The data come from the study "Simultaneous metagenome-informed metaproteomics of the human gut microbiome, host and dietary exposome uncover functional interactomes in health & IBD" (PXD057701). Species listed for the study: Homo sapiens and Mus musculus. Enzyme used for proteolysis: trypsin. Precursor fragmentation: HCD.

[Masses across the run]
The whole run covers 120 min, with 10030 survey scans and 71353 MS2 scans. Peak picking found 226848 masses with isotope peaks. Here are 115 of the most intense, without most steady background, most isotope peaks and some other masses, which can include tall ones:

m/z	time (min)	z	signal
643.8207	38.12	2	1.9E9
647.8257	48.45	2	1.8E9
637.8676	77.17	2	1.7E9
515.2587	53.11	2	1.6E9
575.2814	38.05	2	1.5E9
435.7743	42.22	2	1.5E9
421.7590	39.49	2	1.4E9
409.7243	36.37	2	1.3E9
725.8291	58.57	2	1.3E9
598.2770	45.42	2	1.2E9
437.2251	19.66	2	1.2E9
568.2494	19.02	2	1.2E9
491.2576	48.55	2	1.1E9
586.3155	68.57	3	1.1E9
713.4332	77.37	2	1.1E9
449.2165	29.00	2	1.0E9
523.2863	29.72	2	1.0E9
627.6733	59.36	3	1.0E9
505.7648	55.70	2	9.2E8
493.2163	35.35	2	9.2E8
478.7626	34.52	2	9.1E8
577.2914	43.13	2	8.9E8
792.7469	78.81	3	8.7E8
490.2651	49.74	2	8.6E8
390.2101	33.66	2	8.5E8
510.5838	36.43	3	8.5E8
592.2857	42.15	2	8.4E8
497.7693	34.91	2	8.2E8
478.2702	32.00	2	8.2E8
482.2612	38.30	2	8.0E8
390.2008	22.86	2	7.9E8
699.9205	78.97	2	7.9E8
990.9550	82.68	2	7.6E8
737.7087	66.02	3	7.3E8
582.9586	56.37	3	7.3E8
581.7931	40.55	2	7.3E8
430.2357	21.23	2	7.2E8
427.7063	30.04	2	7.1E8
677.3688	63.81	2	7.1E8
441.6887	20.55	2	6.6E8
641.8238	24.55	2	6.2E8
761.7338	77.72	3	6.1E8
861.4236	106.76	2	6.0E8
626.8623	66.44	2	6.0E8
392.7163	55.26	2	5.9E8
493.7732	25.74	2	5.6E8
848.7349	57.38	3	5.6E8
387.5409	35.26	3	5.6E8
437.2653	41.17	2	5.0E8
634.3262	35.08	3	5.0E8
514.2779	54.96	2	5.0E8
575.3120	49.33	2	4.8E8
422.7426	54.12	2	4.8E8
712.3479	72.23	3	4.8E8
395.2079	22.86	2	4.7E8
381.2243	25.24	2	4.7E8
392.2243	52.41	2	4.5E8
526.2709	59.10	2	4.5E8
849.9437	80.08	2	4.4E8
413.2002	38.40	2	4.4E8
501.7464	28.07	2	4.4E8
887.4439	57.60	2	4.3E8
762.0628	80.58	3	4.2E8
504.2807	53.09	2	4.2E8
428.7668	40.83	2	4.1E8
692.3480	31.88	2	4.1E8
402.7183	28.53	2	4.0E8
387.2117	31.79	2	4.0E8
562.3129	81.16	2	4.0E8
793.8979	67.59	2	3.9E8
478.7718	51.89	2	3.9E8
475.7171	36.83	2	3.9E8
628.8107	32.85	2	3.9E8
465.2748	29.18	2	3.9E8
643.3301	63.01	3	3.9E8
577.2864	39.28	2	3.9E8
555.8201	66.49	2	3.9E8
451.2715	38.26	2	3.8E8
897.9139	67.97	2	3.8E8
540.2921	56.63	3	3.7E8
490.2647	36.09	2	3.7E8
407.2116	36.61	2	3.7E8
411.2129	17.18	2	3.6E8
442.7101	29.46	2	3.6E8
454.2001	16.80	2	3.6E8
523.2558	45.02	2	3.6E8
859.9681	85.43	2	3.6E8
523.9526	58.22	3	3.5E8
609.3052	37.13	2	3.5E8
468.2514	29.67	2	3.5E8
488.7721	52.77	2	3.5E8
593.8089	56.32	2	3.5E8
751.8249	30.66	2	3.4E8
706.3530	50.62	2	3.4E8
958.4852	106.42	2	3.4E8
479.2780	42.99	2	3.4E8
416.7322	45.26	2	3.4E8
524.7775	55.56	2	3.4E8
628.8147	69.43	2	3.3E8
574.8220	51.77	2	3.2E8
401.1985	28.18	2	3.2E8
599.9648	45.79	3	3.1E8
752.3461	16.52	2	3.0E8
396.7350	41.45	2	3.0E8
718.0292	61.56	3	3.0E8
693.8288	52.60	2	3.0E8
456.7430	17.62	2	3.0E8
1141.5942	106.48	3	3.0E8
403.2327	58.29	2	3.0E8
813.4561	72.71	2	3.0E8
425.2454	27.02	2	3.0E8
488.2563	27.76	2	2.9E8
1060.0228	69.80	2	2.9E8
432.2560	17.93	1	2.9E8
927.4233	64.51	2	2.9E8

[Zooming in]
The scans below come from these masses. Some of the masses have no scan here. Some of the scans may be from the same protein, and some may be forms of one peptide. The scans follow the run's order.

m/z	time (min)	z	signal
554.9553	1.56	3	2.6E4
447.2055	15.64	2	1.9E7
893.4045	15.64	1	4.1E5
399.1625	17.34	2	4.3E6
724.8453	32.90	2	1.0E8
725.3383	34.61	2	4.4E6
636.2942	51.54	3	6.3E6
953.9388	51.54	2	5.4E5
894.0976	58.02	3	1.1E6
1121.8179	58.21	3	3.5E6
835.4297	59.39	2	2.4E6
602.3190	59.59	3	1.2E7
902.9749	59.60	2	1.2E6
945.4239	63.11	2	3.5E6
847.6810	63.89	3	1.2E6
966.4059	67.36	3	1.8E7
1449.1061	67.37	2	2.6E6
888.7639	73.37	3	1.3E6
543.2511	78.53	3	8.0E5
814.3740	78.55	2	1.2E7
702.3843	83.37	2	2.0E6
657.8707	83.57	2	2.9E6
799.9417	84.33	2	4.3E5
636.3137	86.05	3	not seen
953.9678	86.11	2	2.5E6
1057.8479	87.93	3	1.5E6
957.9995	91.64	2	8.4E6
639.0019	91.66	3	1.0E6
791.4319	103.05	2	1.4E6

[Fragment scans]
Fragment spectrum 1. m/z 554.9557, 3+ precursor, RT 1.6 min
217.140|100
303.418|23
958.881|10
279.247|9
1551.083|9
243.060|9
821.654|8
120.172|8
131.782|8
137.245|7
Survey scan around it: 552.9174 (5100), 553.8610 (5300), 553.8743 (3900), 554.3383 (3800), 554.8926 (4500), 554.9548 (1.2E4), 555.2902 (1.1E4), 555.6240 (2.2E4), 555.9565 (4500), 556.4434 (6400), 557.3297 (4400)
Fragment assignments: 217.140 (y4++)
Peptide: VEARDITEMANKASK (60%) or none of these (40%)
Source protein: AN1-type zinc finger protein 4 (Zfand4, D3Z3C6, Mus musculus), if the peptide is right

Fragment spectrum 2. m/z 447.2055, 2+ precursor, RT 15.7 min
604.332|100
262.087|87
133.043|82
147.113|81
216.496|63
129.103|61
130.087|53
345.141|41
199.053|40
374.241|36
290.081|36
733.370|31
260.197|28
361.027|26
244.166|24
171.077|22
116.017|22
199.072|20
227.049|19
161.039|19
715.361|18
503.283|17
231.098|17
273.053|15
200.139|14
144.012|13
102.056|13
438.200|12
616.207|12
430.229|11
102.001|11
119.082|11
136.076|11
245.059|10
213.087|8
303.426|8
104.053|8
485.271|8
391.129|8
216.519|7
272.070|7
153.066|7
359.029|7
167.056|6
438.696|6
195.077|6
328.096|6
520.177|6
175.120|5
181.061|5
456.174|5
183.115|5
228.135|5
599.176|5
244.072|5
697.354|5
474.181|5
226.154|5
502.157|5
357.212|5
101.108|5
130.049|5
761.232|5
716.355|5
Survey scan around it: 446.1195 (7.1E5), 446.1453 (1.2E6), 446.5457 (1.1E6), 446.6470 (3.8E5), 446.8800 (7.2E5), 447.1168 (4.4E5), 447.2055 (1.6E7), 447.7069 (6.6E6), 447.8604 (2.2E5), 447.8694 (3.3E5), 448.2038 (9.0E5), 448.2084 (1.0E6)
Fragment assignments: 147.113 (y1 +K), 260.197 (y2 +I), 374.241 (y3 +N), 503.283 (y4 +E), 604.332 (y5 +T), 733.370 (y6 +E), 290.081 (b2 +C[Carbamidomethyl]E), 391.129 (b3 +T), 520.177 (b4 +E), 129.103 (y1-H2O), 130.087 (y1-NH3), 357.212 (y3-NH3), 485.271 (y4-H2O), 715.361 (y6-H2O), 272.070 (b2-H2O), 502.157 (b4-H2O), 616.207 (b5-H2O), 133.043 (a1), 262.087 (a2), 438.200 (p-H2O++), 438.696 (p-NH3++), 200.139 (int. NI-CO), 213.087 (int. ET-H2O), 228.135 (int. NI), 231.098 (int. ET), 345.141 (int. TEN), 474.181 (int. ETEN), 101.108 (imm. K), 102.056 (imm. E)
Peptide: C[Carbamidomethyl]ETENIK (99%)
Source protein: CUB and zona pellucida-like domain-containing protein 1 (Cuzd1, P70412, Mus musculus)

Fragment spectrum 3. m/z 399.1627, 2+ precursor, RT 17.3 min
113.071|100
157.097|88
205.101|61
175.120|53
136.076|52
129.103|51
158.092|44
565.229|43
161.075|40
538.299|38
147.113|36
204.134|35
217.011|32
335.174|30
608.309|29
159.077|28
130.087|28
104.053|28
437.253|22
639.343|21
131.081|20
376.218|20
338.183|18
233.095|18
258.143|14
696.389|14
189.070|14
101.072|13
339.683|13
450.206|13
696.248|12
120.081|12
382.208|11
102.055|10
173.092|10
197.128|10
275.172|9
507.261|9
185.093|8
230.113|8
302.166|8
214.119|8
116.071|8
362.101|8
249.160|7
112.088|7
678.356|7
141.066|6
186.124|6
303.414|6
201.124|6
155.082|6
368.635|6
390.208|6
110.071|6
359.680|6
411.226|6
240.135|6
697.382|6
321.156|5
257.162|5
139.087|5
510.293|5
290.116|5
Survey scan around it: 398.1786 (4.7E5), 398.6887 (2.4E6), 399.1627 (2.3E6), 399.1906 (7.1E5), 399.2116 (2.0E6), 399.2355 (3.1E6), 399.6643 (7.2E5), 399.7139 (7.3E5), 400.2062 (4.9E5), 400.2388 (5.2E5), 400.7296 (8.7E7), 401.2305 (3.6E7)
Fragment assignments: 147.113 (y1 +K), 204.134 (y2 +G), 335.174 (y3 +M), 450.206 (y4 +D), 565.229 (y5 +D), 233.095 (b2 +TM), 129.103 (y1-H2O), 130.087 (y1-NH3), 186.124 (y2-H2O), 205.101 (a2), 362.101 (int. MDD), 104.053 (imm. M)
Peptide: TMDDMGK (99%)
Source protein: Amine oxidase [flavin-containing] A (Maoa, Q64133, Mus musculus)

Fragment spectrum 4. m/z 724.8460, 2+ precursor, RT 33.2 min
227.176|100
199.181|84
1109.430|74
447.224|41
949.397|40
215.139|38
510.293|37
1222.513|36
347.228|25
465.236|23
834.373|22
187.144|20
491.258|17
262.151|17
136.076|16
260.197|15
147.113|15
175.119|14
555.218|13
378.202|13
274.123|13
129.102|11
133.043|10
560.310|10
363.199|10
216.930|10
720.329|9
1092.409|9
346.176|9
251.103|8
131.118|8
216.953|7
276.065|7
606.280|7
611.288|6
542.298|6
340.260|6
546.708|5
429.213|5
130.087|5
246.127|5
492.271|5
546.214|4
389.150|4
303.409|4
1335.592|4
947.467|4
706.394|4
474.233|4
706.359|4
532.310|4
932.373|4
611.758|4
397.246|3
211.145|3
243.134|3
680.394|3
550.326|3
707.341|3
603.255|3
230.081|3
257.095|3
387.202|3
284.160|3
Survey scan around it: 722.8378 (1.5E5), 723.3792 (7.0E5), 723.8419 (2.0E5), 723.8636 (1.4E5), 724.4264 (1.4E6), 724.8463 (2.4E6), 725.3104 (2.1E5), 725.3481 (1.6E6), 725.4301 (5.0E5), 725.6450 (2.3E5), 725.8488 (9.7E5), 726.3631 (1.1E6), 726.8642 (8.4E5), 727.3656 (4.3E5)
Fragment assignments: 175.119 (y1 +R), 262.151 (y2 +S), 363.199 (y3 +T), 491.258 (y4 +Q), 606.280 (y5 +D), 720.329 (y6 +N), 834.373 (y7 +N), 949.397 (y8 +D), 1109.430 (y9 +C[Carbamidomethyl]), 555.218 (y9++), 1222.513 (y10 +I), 611.758 (y10++), 1335.592 (y11 +L), 227.176 (b2 +IL), 340.260 (b3 +I), 346.176 (y3-NH3), 474.233 (y4-NH3), 932.373 (y8-NH3), 1092.409 (y9-NH3), 546.214 (y9-H2O++), 546.708 (y9-NH3++), 199.181 (a2), 246.127 (int. IC[Carbamidomethyl]-CO), 274.123 (int. IC[Carbamidomethyl]), 276.065 (int. C[Carbamidomethyl]D), 389.150 (int. IC[Carbamidomethyl]D), 133.043 (imm. C(cam))
Peptide: ILIC[Carbamidomethyl]DNNDQTSR (99%)
Source protein: CUB and zona pellucida-like domain-containing protein 1 (Cuzd1, P70412, Mus musculus)

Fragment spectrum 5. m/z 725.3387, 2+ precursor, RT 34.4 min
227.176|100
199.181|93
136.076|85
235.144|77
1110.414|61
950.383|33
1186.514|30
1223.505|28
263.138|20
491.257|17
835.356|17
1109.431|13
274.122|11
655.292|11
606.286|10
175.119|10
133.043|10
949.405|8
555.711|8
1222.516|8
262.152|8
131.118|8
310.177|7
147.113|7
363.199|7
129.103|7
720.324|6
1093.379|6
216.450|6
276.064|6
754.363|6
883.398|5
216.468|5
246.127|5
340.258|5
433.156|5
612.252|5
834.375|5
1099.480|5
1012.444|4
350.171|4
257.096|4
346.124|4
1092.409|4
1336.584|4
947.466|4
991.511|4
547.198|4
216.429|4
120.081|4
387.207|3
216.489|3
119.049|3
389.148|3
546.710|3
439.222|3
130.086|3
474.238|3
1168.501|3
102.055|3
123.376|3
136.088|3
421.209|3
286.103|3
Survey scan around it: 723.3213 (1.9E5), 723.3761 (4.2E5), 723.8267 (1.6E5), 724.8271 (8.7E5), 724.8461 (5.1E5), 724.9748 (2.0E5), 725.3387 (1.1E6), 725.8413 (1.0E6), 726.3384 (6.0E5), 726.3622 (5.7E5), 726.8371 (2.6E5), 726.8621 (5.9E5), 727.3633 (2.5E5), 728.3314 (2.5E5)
Compared with scan 4, the neutral mass is about 0.99 Da heavier. Shared peaks include scan 4's b2, b3, y1, y2, y3, y4, y5 and y6. Moved by the same mass, divided by the ion's charge: that scan's y7 to 835.356, y8 to 950.383, y9 to 1110.414, y9++ to 555.711, y10 to 1223.505.
Fragment assignments: 175.119 (y1 +R), 262.152 (y2 +S), 363.199 (y3 +T), 491.257 (y4 +Q), 606.286 (y5 +D), 720.324 (y6 +N), 835.356 (y7 +N[Deamidated]), 950.383 (y8 +D), 1110.414 (y9 +C[Carbamidomethyl]), 555.711 (y9++), 1223.505 (y10 +I), 612.252 (y10++), 1336.584 (y11 +L), 227.176 (b2 +IL), 340.258 (b3 +I), 1092.409 (y9-H2O), 1093.379 (y9-NH3), 546.710 (y9-H2O++), 547.198 (y9-NH3++), 199.181 (a2), 246.127 (int. IC[Carbamidomethyl]-CO), 274.122 (int. IC[Carbamidomethyl]), 276.064 (int. C[Carbamidomethyl]D), 387.207 (int. LIC[Carbamidomethyl]), 389.148 (int. IC[Carbamidomethyl]D), 133.043 (imm. C(cam))
Peptide: ILIC[Carbamidomethyl]DN[Deamidated]NDQTSR (95%)
Source protein: CUB and zona pellucida-like domain-containing protein 1 (Cuzd1, P70412, Mus musculus)

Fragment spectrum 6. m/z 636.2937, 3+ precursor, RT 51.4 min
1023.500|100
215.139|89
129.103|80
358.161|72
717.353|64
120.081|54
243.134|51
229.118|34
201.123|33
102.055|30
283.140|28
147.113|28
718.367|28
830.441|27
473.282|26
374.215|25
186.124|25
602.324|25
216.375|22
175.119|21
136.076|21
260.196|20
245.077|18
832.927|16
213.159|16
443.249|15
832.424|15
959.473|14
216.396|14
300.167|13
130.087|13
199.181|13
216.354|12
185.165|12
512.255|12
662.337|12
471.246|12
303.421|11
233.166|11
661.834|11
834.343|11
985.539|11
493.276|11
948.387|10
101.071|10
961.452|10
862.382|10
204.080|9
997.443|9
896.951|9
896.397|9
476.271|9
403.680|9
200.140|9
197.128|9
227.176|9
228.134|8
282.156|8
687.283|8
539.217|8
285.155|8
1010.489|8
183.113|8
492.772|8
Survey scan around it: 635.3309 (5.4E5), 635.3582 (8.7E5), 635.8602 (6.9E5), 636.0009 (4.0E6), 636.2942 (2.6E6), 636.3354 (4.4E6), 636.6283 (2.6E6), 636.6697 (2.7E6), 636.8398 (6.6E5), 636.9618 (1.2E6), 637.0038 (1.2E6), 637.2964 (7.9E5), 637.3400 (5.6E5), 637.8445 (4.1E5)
Fragment assignments: 175.119 (y1 +R), 374.215 (y3 +AQ), 473.282 (y4 +V), 602.324 (y5 +E), 717.353 (y6 +D), 830.441 (y7 +L), 959.473 (y8 +E), 229.118 (b4++), 687.283 (b6 +DD), 834.343 (b7 +F), 948.387 (b8 +N), 539.217 (b9++ +E), 204.080 (a2), 358.161 (int. ELD), 101.071 (imm. Q), 102.055 (imm. E), 120.081 (imm. F)
Peptide: C[Carbamidomethyl]AKPDDFNELDEVAQR (99%)
Source protein: Carboxypeptidase A2 (Cpa2, Q504N0, Mus musculus)

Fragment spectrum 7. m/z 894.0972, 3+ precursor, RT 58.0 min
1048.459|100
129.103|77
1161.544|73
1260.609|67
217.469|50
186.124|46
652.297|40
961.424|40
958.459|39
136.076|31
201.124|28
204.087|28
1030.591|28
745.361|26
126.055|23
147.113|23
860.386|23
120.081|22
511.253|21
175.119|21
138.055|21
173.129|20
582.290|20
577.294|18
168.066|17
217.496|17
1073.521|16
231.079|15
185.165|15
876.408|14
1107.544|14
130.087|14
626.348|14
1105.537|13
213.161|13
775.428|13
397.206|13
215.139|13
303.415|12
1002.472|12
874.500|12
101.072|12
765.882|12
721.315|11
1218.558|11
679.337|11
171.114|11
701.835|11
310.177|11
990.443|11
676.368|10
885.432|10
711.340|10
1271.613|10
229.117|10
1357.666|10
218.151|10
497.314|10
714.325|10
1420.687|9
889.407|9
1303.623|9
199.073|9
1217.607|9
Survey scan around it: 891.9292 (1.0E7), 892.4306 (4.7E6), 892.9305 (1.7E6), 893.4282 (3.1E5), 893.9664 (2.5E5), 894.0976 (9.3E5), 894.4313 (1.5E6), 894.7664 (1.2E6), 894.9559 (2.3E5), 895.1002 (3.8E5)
Fragment assignments: 147.113 (y1 +K), 310.177 (y2 +Y), 397.206 (y3 +S), 511.253 (y4 +N), 582.290 (y5 +A), 745.361 (y6 +Y), 860.386 (y7 +D), 961.424 (y8 +T), 1048.459 (y9 +S), 1161.544 (y10 +L), 1260.609 (y11 +V), 186.124 (b2 +GK), 497.314 (b5 +PTL), 626.348 (b6 +E), 1002.472 (b10), 1073.521 (b11 +A), 1420.687 (b14 +M[Oxidation]TV), 129.103 (y1-H2O), 130.087 (y1-NH3), 1303.623 (y24-NH3++), 652.297 (b13-H2O++), 701.835 (b14-H2O++), 173.129 (int. TV-CO), 185.165 (int. VL-CO), 201.124 (int. TV), 213.161 (int. VL), 215.139 (int. TL), 136.076 (imm. Y)
Peptide: GKPTLESSSDAM[Oxidation]TVVLSTDYANSYK (99%)
Source protein: CUB and zona pellucida-like domain-containing protein 1 (Cuzd1, P70412, Mus musculus)

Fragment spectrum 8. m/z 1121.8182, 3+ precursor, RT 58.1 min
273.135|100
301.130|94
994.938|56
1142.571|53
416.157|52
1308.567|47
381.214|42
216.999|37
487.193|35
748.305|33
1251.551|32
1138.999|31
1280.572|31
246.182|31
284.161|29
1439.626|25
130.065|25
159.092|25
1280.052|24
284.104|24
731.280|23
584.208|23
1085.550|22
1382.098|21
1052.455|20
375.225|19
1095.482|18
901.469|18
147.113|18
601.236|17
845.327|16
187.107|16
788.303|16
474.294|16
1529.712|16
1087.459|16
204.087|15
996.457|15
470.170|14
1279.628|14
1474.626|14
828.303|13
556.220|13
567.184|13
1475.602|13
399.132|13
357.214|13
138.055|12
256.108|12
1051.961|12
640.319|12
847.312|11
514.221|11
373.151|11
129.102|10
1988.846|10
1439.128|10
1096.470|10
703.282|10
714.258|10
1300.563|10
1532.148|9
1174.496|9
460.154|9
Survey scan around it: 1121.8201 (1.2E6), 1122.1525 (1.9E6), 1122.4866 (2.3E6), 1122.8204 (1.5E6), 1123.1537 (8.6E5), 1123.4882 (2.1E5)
Fragment assignments: 147.113 (y1 +K), 246.182 (y2 +V), 375.225 (y3 +E), 474.294 (y4 +V), 901.469 (y8), 1085.550 (y10 +PS), 1142.571 (y11 +G), 1279.628 (y12 +H), 640.319 (y12++), 1529.712 (y14 +SY), 1988.846 (y18), 994.938 (y18++), 1051.961 (y19++ +N), 1095.482 (y20++ +S), 1138.999 (y21++ +S), 1251.551 (y24++ +PGA), 1280.052 (y25++ +G), 1308.567 (y26++ +G), 1382.098 (y27++ +F), 1439.128 (y28++ +N), 1474.626 (y29++ +A), 1532.148 (y30++ +D), 301.130 (b2 +NW), 416.157 (b3 +D), 487.193 (b4 +A), 601.236 (b5 +N), 748.305 (b6 +F), 1087.459 (b11), 1174.496 (b12 +S), 129.102 (y1-H2O), 357.214 (y3-H2O), 284.104 (b2-NH3), 399.132 (b3-NH3), 470.170 (b4-NH3), 584.208 (b5-NH3), 731.280 (b6-NH3), 788.303 (b7-NH3), 845.327 (b8-NH3), 273.135 (a2), 373.151 (int. WDA), 460.154 (int. PC[Carbamidomethyl]SD), 159.092 (imm. W), 1052.455 (y19++ M+1), 1439.626 (y28++ M+1)
Peptide: NWDANFGGPGASSNPC[Carbamidomethyl]SDSYHGPSPNSEVEVK (99%)
Source protein: Carboxypeptidase A2 (Cpa2, Q504N0, Mus musculus)

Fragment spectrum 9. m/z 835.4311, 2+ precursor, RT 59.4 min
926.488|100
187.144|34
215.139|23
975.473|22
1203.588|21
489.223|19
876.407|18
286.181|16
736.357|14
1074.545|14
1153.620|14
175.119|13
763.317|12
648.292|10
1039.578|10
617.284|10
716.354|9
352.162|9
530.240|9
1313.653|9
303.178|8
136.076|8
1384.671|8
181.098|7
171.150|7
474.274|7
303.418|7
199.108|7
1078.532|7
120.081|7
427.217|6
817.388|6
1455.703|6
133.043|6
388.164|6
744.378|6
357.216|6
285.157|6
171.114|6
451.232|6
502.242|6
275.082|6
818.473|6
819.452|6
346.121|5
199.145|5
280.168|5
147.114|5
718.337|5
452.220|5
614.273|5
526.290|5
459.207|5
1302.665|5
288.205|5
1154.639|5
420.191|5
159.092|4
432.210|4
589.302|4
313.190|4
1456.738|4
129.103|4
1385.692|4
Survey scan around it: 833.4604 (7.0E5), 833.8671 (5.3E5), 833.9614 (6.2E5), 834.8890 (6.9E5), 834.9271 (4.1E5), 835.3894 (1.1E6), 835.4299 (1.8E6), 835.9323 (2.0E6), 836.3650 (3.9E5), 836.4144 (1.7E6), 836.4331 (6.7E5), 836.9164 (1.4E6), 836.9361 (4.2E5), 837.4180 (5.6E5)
Fragment assignments: 175.119 (y1 +R), 432.210 (y3 +PC[Carbamidomethyl]), 489.223 (y4 +G), 617.284 (y5 +Q), 716.354 (y6 +V), 926.488 (y8 +PI), 1039.578 (y9 +L), 1153.620 (y10 +N), 1313.653 (y11 +C[Carbamidomethyl]), 1384.671 (y12 +A), 1455.703 (y13 +A), 215.139 (b2 +TI), 286.181 (b3 +A), 357.216 (b4 +A), 744.378 (b7 +C[Carbamidomethyl]NL), 187.144 (a2), 275.082 (int. C[Carbamidomethyl]N), 285.157 (int. VQG), 346.121 (int. AC[Carbamidomethyl]N), 388.164 (int. C[Carbamidomethyl]NL), 459.207 (int. AC[Carbamidomethyl]NL), 133.043 (imm. C(cam))
Peptide: TIAAC[Carbamidomethyl]NLPIVQGPC[Carbamidomethyl]R (99%)
Source protein: Protein AMBP (Ambp, Q07456, Mus musculus)

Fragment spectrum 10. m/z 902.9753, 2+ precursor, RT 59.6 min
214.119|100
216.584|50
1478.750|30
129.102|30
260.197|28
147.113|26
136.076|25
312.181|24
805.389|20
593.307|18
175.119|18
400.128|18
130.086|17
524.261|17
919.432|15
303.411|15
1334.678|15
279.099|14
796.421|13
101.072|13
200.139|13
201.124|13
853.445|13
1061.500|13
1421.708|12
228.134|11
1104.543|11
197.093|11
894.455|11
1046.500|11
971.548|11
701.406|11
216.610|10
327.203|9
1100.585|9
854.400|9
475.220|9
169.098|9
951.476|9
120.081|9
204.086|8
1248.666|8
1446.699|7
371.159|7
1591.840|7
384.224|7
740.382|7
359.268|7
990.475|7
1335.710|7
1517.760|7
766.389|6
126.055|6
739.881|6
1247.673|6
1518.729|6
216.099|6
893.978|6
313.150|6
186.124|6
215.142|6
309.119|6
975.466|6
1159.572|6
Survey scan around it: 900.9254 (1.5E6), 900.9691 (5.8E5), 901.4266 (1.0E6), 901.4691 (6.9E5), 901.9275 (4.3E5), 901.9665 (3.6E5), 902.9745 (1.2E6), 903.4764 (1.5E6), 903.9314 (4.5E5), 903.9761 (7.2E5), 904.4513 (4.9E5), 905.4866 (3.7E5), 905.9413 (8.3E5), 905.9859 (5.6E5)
Fragment assignments: 147.113 (y1 +K), 260.197 (y2 +L), 359.268 (y3 +V), 701.406 (y6 +PMN), 971.548 (y8 +NR), 1100.585 (y9 +E), 1247.673 (y10 +F), 1334.678 (y11 +S), 1421.708 (y12 +S), 1478.750 (y13 +G), 739.881 (y13++), 1591.840 (y14 +I), 796.421 (y14++), 853.445 (y15++ +N), 214.119 (b2 +VN), 327.203 (b3 +I), 384.224 (b4 +G), 1104.543 (b10), 1446.699 (b13 +PMN), 129.102 (y1-H2O), 130.086 (y1-NH3), 197.093 (b2-NH3), 186.124 (a2), 893.978 (p-H2O++), 894.455 (p-NH3++), 200.139 (int. NI-CO), 228.134 (int. NI), 120.081 (imm. F), 740.382 (y13++ M+1), 1248.666 (y10 M+1)
Peptide: VNIGSSFENRPMNVLK (99%)
Source protein: Carboxypeptidase A2 (Cpa2, Q504N0, Mus musculus)

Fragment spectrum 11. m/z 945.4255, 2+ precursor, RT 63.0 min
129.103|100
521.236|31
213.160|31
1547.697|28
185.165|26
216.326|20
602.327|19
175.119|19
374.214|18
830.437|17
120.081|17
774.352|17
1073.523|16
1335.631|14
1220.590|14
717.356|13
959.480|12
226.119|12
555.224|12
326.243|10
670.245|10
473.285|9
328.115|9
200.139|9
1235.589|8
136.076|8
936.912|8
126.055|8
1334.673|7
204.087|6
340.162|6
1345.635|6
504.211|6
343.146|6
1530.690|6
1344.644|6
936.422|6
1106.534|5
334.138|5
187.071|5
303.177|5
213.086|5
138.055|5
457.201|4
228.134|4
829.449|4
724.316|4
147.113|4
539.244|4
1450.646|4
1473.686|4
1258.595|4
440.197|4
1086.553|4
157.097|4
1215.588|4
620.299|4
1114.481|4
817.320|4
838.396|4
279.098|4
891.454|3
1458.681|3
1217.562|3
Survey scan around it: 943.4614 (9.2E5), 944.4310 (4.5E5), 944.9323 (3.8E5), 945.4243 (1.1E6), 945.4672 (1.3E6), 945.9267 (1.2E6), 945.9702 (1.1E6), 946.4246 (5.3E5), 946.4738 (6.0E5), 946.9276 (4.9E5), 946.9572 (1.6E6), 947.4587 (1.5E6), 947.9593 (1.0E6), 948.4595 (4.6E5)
Relative to scan 6, the neutral mass is about 17.02 Da lighter. Recurring here: that scan's y1, y3, y4, y5, y6, y7 and y8. Shifted by that mass: that scan's b6 to 670.245, b7 to 817.320.
Fragment assignments: 175.119 (y1 +R), 303.177 (y2 +Q), 374.214 (y3 +A), 473.285 (y4 +V), 602.327 (y5 +E), 717.356 (y6 +D), 830.437 (y7 +L), 959.480 (y8 +E), 1073.523 (y9 +N), 1220.590 (y10 +F), 1335.631 (y11 +D), 1450.646 (y12 +D), 1547.697 (y13 +P), 774.352 (y13++), 838.396 (y14++ +K), 343.146 (b3 +C[Pyro-carbamidomethyl]AK), 440.197 (b4 +P), 555.224 (b5 +D), 670.245 (b6 +D), 817.320 (b7 +F), 936.422 (p-H2O++), 936.912 (p-NH3++), 200.139 (int. AK), 213.086 (int. PD), 328.115 (int. PDD), 120.081 (imm. F)
Peptide: C[Pyro-carbamidomethyl]AKPDDFNELDEVAQR (75%) or none of these (25%)
Source protein: Carboxypeptidase A2 (Cpa2, Q504N0, Mus musculus), if the peptide is right

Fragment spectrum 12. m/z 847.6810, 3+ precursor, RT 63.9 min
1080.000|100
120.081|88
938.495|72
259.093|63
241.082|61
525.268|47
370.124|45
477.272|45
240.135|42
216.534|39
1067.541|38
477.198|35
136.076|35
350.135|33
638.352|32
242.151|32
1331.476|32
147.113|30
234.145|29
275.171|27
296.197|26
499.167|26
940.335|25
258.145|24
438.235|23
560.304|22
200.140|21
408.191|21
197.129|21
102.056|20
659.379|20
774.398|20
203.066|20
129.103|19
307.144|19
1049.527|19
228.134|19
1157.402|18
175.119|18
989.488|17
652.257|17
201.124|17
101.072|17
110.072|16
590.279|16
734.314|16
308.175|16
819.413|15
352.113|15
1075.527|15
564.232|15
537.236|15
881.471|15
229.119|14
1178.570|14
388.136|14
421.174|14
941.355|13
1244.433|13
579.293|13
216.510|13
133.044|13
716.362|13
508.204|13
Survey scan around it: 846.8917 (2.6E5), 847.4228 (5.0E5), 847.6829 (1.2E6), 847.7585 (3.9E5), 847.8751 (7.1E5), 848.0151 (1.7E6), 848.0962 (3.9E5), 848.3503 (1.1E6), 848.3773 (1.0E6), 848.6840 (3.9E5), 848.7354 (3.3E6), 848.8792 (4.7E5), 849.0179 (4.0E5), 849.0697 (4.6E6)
Fragment assignments: 147.113 (y1 +K), 307.144 (y2 +C[Carbamidomethyl]), 408.191 (y3 +T), 537.236 (y4 +E), 652.257 (y5 +D), 1157.402 (y9), 1244.433 (y10 +S), 1331.476 (y11 +S), 203.066 (b2 +SD), 350.135 (b3 +F), 421.174 (b4 +A), 508.204 (b5 +S), 129.103 (y1-H2O), 477.198 (int. PTYD), 590.279 (int. PTYDL), 101.072 (imm. Q), 102.056 (imm. E), 120.081 (imm. F), 133.044 (imm. C(cam)), 136.076 (imm. Y)
Peptide: SDFASPTYDLISSGC[Carbamidomethyl]C[Carbamidomethyl]QDETC[Carbamidomethyl]K (99%)
Source protein: CUB and zona pellucida-like domain-containing protein 1 (Cuzd1, P70412, Mus musculus)

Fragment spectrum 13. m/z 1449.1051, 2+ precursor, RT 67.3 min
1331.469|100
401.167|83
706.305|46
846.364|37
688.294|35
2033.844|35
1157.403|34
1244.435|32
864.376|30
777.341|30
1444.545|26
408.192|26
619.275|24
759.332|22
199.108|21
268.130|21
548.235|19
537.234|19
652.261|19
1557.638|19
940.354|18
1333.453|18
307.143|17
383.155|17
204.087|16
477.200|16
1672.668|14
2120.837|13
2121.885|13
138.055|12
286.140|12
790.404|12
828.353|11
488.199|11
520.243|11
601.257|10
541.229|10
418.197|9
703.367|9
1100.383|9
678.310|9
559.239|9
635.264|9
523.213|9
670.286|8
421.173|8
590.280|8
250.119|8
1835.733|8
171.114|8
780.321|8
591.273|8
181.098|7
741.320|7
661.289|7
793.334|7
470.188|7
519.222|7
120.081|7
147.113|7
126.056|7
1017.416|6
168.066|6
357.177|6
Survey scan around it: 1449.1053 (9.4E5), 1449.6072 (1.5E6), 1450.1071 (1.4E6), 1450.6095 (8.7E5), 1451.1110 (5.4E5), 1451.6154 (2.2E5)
Against scan 12, this peptide measures about 356.17 Da heavier. Recurring here: scan 12's y1, y2, y3, y4, y5, y9, y10 and y11. Moved by the same mass: scan 12's b2 to 559.239 (b6 here), b3 to 706.305 (b7 here), b4 to 777.341 (b8 here), b5 to 864.376 (b9 here).
Fragment assignments: 147.113 (y1 +K), 307.143 (y2 +C[Carbamidomethyl]), 408.192 (y3 +T), 537.234 (y4 +E), 652.261 (y5 +D), 780.321 (y6 +Q), 940.354 (y7 +C[Carbamidomethyl]), 1100.383 (y8 +C[Carbamidomethyl]), 1157.403 (y9 +G), 1244.435 (y10 +S), 1331.469 (y11 +S), 1444.545 (y12 +I), 1557.638 (y13 +L), 1672.668 (y14 +D), 1835.733 (y15 +Y), 2033.844 (y17 +PT), 1017.416 (y17++), 357.177 (b4), 559.239 (b6 +SD), 706.305 (b7 +F), 777.341 (b8 +A), 864.376 (b9 +S), 519.222 (y4-H2O), 541.229 (b6-H2O), 688.294 (b7-H2O), 759.332 (b8-H2O), 846.364 (b9-H2O), 678.310 (a7), 171.114 (int. PT-CO), 181.098 (int. PT-H2O), 199.108 (int. PT), 268.130 (int. SPT-H2O), 286.140 (int. SPT), 401.167 (int. PTSD), 421.173 (int. SDFA), 477.200 (int. PTYD), 548.235 (int. PTSDF), 590.280 (int. PTYDL), 619.275 (int. PTSDFA), 703.367 (int. PTYDLI), 120.081 (imm. F)
Peptide: ASPTSDFASPTYDLISSGC[Carbamidomethyl]C[Carbamidomethyl]QDETC[Carbamidomethyl]K (99%)
Source protein: CUB and zona pellucida-like domain-containing protein 1 (Cuzd1, P70412, Mus musculus)

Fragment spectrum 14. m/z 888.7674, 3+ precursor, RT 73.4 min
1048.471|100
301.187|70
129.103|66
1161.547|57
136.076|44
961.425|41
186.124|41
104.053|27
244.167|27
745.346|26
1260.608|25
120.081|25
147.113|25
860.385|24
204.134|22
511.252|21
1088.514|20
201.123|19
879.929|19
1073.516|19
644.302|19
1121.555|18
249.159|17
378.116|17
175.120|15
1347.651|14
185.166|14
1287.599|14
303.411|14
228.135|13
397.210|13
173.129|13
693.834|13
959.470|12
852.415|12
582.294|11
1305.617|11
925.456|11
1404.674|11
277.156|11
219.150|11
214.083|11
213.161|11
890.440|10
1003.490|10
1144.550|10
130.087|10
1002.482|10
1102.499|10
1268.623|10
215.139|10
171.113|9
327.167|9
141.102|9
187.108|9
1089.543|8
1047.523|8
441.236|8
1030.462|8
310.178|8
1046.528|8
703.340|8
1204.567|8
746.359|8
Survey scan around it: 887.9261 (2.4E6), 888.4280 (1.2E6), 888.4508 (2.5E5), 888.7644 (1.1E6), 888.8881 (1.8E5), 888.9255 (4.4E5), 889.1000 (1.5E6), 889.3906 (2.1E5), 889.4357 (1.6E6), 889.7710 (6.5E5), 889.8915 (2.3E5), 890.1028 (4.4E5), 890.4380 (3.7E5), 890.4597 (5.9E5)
Against scan 7, the neutral mass is about 15.99 Da lighter. Shared peaks include that scan's y4, y5, y6, y7, y8, y9, y10 and y11. Shifted by that mass: that scan's b14 to 1404.674.
Fragment assignments: 147.113 (y1 +K), 310.178 (y2 +Y), 397.210 (y3 +S), 511.252 (y4 +N), 582.294 (y5 +A), 745.346 (y6 +Y), 860.385 (y7 +D), 961.425 (y8 +T), 1048.471 (y9 +S), 1161.547 (y10 +L), 1260.608 (y11 +V), 186.124 (b2 +GK), 249.159 (b5++ +PTL), 1002.482 (b10), 1073.516 (b11 +A), 1204.567 (b12 +M), 1305.617 (b13 +T), 1404.674 (b14 +V), 852.415 (b17++ +VLS), 129.103 (y1-H2O), 130.087 (y1-NH3), 1030.462 (y9-H2O), 1287.599 (b13-H2O), 644.302 (b13-H2O++), 693.834 (b14-H2O++), 173.129 (int. TV-CO), 185.166 (int. VL-CO), 201.123 (int. TV), 213.161 (int. VL), 215.139 (int. TL), 441.236 (int. PTLE), 104.053 (imm. M), 136.076 (imm. Y), 1003.490 (b10 M+1)
Peptide: GKPTLESSSDAMTVVLSTDYANSYK (99%)
Source protein: CUB and zona pellucida-like domain-containing protein 1 (Cuzd1, P70412, Mus musculus)

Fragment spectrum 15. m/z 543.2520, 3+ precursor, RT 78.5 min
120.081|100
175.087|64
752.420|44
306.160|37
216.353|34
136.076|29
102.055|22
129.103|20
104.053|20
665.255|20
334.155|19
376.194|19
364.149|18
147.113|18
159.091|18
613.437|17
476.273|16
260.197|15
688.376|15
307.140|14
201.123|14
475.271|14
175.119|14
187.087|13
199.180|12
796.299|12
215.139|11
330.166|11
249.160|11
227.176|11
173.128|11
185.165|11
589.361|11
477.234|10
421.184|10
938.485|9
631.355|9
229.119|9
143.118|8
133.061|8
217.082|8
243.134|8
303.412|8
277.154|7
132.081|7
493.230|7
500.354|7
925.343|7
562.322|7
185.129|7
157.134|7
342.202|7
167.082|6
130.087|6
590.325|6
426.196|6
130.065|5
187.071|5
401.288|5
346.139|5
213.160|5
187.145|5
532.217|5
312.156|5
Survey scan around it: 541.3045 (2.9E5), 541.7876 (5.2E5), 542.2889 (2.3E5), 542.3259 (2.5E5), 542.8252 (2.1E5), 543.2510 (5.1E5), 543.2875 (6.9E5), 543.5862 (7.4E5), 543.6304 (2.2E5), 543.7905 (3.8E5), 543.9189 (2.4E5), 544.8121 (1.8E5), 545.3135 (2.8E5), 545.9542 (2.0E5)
Fragment assignments: 147.113 (y1 +K), 307.140 (y2 +C[Carbamidomethyl]), 421.184 (y3 +N), 665.255 (y5 +DE), 796.299 (y6 +M), 925.343 (y7 +E), 364.149 (b3 +FTD), 477.234 (b4 +L), 590.325 (b5 +L), 129.103 (y1-H2O), 130.087 (y1-NH3), 532.217 (y4-H2O), 346.139 (b3-H2O), 562.322 (a5), 312.156 (int. TDL-H2O), 330.166 (int. TDL), 342.202 (int. DLL), 102.055 (imm. E), 104.053 (imm. M), 120.081 (imm. F)
Peptide: FTDLLLEMDENC[Carbamidomethyl]K (99%)
Source protein: CUB and zona pellucida-like domain-containing protein 1 (Cuzd1, P70412, Mus musculus)

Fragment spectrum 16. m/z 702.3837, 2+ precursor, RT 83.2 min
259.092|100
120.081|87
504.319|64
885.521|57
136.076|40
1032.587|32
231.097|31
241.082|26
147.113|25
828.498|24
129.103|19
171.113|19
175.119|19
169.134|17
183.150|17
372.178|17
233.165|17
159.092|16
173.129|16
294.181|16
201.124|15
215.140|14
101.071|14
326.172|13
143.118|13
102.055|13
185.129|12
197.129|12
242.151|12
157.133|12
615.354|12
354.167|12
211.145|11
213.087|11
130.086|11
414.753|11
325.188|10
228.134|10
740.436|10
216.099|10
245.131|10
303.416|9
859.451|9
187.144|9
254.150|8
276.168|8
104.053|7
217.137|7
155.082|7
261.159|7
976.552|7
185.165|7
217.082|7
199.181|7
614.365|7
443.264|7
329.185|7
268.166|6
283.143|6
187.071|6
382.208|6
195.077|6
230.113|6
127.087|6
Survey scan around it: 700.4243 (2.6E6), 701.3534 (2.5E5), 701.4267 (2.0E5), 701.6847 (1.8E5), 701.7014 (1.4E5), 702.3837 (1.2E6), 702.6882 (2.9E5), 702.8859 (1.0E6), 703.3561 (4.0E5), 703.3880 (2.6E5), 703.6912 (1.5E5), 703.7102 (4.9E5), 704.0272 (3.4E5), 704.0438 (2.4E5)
Fragment assignments: 147.113 (y1 +K), 294.181 (y2 +F), 504.319 (y4 +PL), 828.498 (y7 +PVQ), 414.753 (y7++), 885.521 (y8 +G), 443.264 (y8++), 1032.587 (y9 +F), 259.092 (b2 +EE), 372.178 (b3 +I), 129.103 (y1-H2O), 130.086 (y1-NH3), 276.168 (y2-H2O), 615.354 (y5-NH3), 241.082 (b2-H2O), 354.167 (b3-H2O), 102.055 (a1), 231.097 (a2), 127.087 (int. GP-CO), 155.082 (int. GP), 169.134 (int. PV-CO), 183.150 (int. PL-CO), 197.129 (int. PV), 211.145 (int. PL), 228.134 (int. VQ), 233.165 (int. IF-CO), 254.150 (int. GPV), 261.159 (int. IF), 325.188 (int. PVQ), 382.208 (int. GPVQ), 101.071 (imm. Q), 120.081 (imm. F)
Peptide: EEIFGPVQPLFK (95%)
Source protein: Aldehyde dehydrogenase X, mitochondrial (Aldh1b1, Q9CZS1, Mus musculus)

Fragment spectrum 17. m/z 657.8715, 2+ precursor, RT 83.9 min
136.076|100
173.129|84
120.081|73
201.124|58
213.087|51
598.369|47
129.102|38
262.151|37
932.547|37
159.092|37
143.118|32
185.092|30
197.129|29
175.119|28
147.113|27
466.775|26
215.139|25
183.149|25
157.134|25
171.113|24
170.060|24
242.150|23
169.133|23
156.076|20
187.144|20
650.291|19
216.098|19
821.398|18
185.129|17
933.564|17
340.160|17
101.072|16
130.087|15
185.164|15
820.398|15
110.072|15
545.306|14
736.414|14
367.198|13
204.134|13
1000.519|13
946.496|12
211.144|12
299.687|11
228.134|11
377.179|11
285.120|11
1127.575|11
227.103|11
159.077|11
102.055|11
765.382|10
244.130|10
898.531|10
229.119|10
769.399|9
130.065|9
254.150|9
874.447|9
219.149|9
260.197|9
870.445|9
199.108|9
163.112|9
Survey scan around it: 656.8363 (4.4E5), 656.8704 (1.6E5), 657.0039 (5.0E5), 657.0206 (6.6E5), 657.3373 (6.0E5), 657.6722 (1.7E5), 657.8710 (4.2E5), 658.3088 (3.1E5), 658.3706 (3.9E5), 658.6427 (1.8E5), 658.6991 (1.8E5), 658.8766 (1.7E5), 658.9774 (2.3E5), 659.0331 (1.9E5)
Fragment assignments: 147.113 (y1 +K), 932.547 (y8), 466.775 (y8++), 171.113 (b2 +GL), 129.102 (y1-H2O), 130.087 (y1-NH3), 143.118 (a2), 102.055 (imm. E), 136.076 (imm. Y)
Peptide: GLPDPVLYLAEK (90%)
Source protein: Dual oxidase maturation factor 2 (Duoxa2, Q9D311, Mus musculus) (or a close relative)

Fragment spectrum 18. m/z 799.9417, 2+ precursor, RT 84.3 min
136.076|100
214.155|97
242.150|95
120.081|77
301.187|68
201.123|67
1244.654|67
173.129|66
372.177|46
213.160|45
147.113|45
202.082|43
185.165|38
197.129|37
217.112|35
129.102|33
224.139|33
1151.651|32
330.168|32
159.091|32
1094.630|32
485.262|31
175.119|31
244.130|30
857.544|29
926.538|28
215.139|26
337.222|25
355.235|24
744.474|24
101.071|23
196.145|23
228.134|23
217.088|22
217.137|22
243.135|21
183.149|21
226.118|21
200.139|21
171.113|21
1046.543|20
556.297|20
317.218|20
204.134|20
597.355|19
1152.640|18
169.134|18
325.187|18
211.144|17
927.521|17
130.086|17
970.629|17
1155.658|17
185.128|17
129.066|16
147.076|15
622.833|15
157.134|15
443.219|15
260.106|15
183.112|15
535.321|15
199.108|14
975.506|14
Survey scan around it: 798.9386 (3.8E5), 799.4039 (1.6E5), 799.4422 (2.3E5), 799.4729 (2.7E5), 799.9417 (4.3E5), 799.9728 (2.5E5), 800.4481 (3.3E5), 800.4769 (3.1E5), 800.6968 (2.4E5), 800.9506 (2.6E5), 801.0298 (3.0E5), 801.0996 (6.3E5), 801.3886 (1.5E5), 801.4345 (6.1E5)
Fragment assignments: 147.113 (y1 +K), 317.218 (y3 +GL), 975.506 (y8), 1046.543 (y9 +A), 1244.654 (y11 +PT), 622.833 (y11++), 242.150 (b2 +QI), 355.235 (b3 +L), 129.102 (y1-H2O), 130.086 (y1-NH3), 224.139 (b2-H2O), 337.222 (b3-H2O), 535.321 (b5-H2O), 101.071 (a1), 214.155 (a2), 159.091 (imm. W)
Peptide: QILPTAEETWLGLK (90%)
Source protein: Carboxypeptidase A2 (Cpa2, Q504N0, Mus musculus) (or a close relative)

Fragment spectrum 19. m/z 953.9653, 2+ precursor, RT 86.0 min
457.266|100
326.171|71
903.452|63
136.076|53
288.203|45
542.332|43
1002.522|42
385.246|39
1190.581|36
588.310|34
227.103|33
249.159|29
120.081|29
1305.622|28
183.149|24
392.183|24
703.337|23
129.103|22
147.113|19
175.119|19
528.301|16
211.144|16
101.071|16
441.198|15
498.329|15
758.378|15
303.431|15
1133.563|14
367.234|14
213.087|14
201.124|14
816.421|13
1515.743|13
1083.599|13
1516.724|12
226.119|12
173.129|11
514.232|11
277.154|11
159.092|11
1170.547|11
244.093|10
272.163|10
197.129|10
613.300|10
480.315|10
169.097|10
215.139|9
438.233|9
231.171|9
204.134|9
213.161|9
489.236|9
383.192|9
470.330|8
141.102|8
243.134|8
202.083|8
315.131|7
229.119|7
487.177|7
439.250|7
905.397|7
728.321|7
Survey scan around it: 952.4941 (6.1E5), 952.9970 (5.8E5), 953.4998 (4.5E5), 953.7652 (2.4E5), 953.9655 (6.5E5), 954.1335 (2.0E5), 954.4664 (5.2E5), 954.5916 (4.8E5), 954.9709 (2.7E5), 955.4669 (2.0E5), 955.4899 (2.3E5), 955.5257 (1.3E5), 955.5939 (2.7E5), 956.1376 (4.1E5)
Fragment assignments: 175.119 (y1 +R), 288.203 (y2 +I), 588.310 (y5 +GQD), 703.337 (y6 +D), 816.421 (y7 +I), 903.452 (y8 +S), 1002.522 (y9 +V), 1133.563 (y10 +M), 1190.581 (y11 +G), 1305.622 (y12 +D), 1515.743 (y14 +PL), 758.378 (y14++), 277.154 (b2 +LY), 392.183 (b3 +D), 489.236 (b4 +P), 249.159 (a2), 326.171 (int. DPL), 383.192 (int. PLDG), 441.198 (int. DPLD), 514.232 (int. PLDGM), 613.300 (int. PLDGMV), 101.071 (imm. Q), 136.076 (imm. Y)
Peptide: LYDPLDGMVSIDGQDIR (99%)
Source protein: ATP-dependent translocase ABCB1 (Abcb1a, P21447, Mus musculus)

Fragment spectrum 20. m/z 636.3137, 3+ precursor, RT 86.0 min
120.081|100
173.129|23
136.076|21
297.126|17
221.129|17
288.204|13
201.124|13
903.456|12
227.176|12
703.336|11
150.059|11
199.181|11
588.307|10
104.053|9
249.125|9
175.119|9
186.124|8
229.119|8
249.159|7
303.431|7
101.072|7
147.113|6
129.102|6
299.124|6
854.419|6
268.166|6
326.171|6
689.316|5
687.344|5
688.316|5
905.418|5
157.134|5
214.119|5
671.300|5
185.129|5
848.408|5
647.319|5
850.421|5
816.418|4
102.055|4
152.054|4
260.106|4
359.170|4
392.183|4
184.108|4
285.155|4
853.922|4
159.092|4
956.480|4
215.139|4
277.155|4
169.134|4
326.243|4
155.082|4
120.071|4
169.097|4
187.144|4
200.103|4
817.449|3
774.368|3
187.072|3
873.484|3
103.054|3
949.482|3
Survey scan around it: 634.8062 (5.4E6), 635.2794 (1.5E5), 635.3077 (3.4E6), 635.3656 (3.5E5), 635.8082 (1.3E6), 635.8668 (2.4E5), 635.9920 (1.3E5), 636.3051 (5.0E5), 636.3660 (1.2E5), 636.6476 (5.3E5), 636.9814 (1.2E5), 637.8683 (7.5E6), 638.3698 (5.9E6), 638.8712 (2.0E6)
The same neutral mass as scan 19, in a different charge state and at about the same time. Shared peaks include that scan's b2, b3, y1, y2, y5, y6, y7 and y8.
Fragment assignments: 175.119 (y1 +R), 288.204 (y2 +I), 588.307 (y5 +GQD), 703.336 (y6 +D), 816.418 (y7 +I), 903.456 (y8 +S), 277.155 (b2 +LY), 392.183 (b3 +D), 774.368 (b7), 905.418 (b8 +M), 249.159 (a2), 326.171 (int. DPL), 101.072 (imm. Q), 104.053 (imm. M), 136.076 (imm. Y)
Peptide: LYDPLDGMVSIDGQDIR (99%)
Source protein: ATP-dependent translocase ABCB1 (Abcb1a, P21447, Mus musculus)

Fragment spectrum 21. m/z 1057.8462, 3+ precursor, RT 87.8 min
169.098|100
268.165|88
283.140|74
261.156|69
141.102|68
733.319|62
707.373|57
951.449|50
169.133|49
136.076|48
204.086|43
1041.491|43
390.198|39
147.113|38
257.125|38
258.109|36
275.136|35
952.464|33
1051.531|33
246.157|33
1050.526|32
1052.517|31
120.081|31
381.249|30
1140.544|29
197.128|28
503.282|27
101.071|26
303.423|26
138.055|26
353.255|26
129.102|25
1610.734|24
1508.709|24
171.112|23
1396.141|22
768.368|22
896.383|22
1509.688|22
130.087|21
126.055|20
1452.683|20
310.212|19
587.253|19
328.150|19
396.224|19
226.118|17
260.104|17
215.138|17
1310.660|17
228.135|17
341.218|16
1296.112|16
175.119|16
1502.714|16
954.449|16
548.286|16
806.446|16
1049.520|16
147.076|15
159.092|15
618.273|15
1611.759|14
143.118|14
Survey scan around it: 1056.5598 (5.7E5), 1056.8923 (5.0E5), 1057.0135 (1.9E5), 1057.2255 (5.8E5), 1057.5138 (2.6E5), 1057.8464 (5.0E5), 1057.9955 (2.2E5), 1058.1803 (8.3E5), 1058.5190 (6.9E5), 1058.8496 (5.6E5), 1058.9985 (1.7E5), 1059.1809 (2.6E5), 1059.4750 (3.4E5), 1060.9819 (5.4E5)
Fragment assignments: 147.113 (y1 +K), 261.156 (y2 +N), 390.198 (y3 +E), 952.464 (y8), 1051.531 (y9 +V), 1452.683 (y25++), 733.319 (b6), 129.102 (y1-H2O), 130.087 (y1-NH3), 101.071 (imm. Q)
Peptide: EHHLSEVQNMASEEKLEQVLSSM[Oxidation]KENK with an M+1 precursor (75%) or none of these (25%)
Source protein: Isocitrate dehydrogenase [NAD] subunit, mitochondrial (Idh3b, Q91VA7, Mus musculus), if the peptide is right

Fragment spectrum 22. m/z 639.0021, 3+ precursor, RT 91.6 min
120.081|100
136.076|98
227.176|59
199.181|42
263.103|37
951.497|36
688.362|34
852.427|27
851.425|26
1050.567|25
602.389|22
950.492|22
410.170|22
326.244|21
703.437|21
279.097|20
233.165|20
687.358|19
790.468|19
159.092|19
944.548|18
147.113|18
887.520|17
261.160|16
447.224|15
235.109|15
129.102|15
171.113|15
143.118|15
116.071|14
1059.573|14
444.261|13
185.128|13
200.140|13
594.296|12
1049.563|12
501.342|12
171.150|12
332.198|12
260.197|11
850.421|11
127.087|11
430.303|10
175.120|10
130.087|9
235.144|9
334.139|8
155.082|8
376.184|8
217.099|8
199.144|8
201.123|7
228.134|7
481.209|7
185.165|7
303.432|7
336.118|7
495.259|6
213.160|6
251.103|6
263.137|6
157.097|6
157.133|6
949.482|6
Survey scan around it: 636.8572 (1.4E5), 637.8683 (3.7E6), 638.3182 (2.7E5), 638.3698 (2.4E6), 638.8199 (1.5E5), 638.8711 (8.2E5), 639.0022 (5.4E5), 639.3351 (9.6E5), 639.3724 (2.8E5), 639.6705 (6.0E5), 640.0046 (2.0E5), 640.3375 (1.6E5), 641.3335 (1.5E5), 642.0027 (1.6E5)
Fragment assignments: 147.113 (y1 +K), 260.197 (y2 +L), 430.303 (y4 +GL), 501.342 (y5 +A), 602.389 (y6 +T), 703.437 (y7 +T), 790.468 (y8 +S), 887.520 (y9 +P), 444.261 (y9++), 944.548 (y10 +G), 1059.573 (y11 +D), 263.103 (b2 +FD), 410.170 (b3 +F), 594.296 (b5 +IA), 129.102 (y1-H2O), 130.087 (y1-NH3), 688.362 (y14-NH3++), 235.109 (a2), 127.087 (int. GP-CO), 143.118 (int. AV-CO), 155.082 (int. GP), 157.133 (int. IA-CO), 171.113 (int. AV), 185.128 (int. IA), 199.181 (int. LL-CO), 227.176 (int. LL), 233.165 (int. FI-CO), 235.144 (int. VY-CO), 251.103 (int. YD-CO), 261.160 (int. FI), 263.137 (int. VY), 279.097 (int. YD), 332.198 (int. FIA), 336.118 (int. YDG), 376.184 (int. DFI), 447.224 (int. DFIA), 120.081 (imm. F), 136.076 (imm. Y)
Peptide: FDFIAVYDGPSTTAGLLK (99%)
Source protein: CUB and zona pellucida-like domain-containing protein 1 (Cuzd1, P70412, Mus musculus)

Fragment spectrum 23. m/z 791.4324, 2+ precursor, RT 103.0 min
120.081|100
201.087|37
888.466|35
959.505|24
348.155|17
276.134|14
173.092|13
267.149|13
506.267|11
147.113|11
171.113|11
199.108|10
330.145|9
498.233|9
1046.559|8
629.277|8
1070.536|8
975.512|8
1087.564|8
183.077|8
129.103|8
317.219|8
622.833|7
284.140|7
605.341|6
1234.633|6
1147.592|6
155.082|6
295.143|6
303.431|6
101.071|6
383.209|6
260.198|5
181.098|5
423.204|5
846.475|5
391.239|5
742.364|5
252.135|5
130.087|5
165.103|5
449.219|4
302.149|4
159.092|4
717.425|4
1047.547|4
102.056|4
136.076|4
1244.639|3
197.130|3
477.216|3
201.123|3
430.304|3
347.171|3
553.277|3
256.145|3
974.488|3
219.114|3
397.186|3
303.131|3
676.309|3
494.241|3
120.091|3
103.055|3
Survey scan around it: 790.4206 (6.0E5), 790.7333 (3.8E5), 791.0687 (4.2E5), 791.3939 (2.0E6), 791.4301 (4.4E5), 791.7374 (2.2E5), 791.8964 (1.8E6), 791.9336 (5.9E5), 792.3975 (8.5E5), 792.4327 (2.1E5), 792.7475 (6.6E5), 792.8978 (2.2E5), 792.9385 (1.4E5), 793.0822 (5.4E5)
Against scan 18, this peptide measures about 17.02 Da lighter. Recurring here: that scan's y1, y3, y8, y9, y11 and y11++.
Fragment assignments: 147.113 (y1 +K), 260.198 (y2 +L), 317.219 (y3 +G), 430.304 (y4 +L), 717.425 (y6 +TW), 846.475 (y7 +E), 975.512 (y8 +E), 1046.559 (y9 +A), 1147.592 (y10 +T), 1244.639 (y11 +P), 622.833 (y11++), 129.103 (y1-H2O), 130.087 (y1-NH3), 197.130 (a2), 101.071 (imm. Q), 102.056 (imm. E), 159.092 (imm. W)
Peptide: [Gln->pyro-Glu]-QILPTAEETWLGLK (90%)
Source protein: Carboxypeptidase A2 (Cpa2, Q504N0, Mus musculus) (or a close relative)

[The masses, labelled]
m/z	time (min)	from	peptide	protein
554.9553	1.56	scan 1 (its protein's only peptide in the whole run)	VEARDITEMANKASK (uncertain)	Zfand4, if the peptide is right (rests on one peptide)
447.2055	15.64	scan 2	C[Carbamidomethyl]ETENIK	Cuzd1
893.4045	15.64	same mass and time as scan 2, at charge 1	C[Carbamidomethyl]ETENIK	Cuzd1
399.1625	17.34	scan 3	TMDDMGK	Maoa
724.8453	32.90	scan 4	ILIC[Carbamidomethyl]DNNDQTSR	Cuzd1
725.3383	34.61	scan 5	ILIC[Carbamidomethyl]DN[Deamidated]NDQTSR	Cuzd1
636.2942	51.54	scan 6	C[Carbamidomethyl]AKPDDFNELDEVAQR	Cpa2
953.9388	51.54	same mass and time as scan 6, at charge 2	C[Carbamidomethyl]AKPDDFNELDEVAQR	Cpa2
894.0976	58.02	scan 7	GKPTLESSSDAM[Oxidation]TVVLSTDYANSYK	Cuzd1
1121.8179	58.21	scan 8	NWDANFGGPGASSNPC[Carbamidomethyl]SDSYHGPSPNSEVEVK	Cpa2
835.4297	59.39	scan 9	TIAAC[Carbamidomethyl]NLPIVQGPC[Carbamidomethyl]R	Ambp
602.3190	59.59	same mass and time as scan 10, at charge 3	VNIGSSFENRPMNVLK	Cpa2
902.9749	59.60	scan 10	VNIGSSFENRPMNVLK	Cpa2
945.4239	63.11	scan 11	C[Pyro-carbamidomethyl]AKPDDFNELDEVAQR (uncertain)	Cpa2, if the peptide is right
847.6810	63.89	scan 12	SDFASPTYDLISSGC[Carbamidomethyl]C[Carbamidomethyl]QDETC[Carbamidomethyl]K	Cuzd1
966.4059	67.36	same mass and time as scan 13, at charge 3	ASPTSDFASPTYDLISSGC[Carbamidomethyl]C[Carbamidomethyl]QDETC[Carbamidomethyl]K	Cuzd1
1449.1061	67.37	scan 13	ASPTSDFASPTYDLISSGC[Carbamidomethyl]C[Carbamidomethyl]QDETC[Carbamidomethyl]K	Cuzd1
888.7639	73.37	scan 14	GKPTLESSSDAMTVVLSTDYANSYK	Cuzd1
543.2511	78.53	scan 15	FTDLLLEMDENC[Carbamidomethyl]K	Cuzd1
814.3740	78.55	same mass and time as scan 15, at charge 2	FTDLLLEMDENC[Carbamidomethyl]K	Cuzd1
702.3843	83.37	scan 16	EEIFGPVQPLFK	Aldh1b1
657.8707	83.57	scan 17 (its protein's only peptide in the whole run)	GLPDPVLYLAEK	Duoxa2 (or a close relative) (rests on one peptide)
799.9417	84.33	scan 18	QILPTAEETWLGLK	Cpa2 (or a close relative)
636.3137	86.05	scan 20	LYDPLDGMVSIDGQDIR	Abcb1a
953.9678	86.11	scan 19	LYDPLDGMVSIDGQDIR	Abcb1a
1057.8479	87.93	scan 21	EHHLSEVQNMASEEKLEQVLSSM[Oxidation]KENK with an M+1 precursor (uncertain)	Idh3b, if the peptide is right
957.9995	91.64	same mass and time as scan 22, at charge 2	FDFIAVYDGPSTTAGLLK	Cuzd1
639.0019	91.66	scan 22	FDFIAVYDGPSTTAGLLK	Cuzd1
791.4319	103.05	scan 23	[Gln->pyro-Glu]-QILPTAEETWLGLK	Cpa2 (or a close relative)

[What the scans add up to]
- Scans 2, 4, 5, 7, 12, 13, 14, 15 and 22: 7 peptides of CUB and zona pellucida-like domain-containing protein 1 (Cuzd1, P70412, Mus musculus). These scans cover residues 85-91, 196-226, 232-256, 444-469 and 500-511 of its 607 residues.
- Scans 6, 8, 10, 18 and 23: 4 peptides of Carboxypeptidase A2 (Cpa2, Q504N0, Mus musculus). These scans cover residues 145-160, 254-285, 318-333 and 393-406 of its 417 residues. 1 of the peptides could also come from a close relative. Scan 11 may belong here too.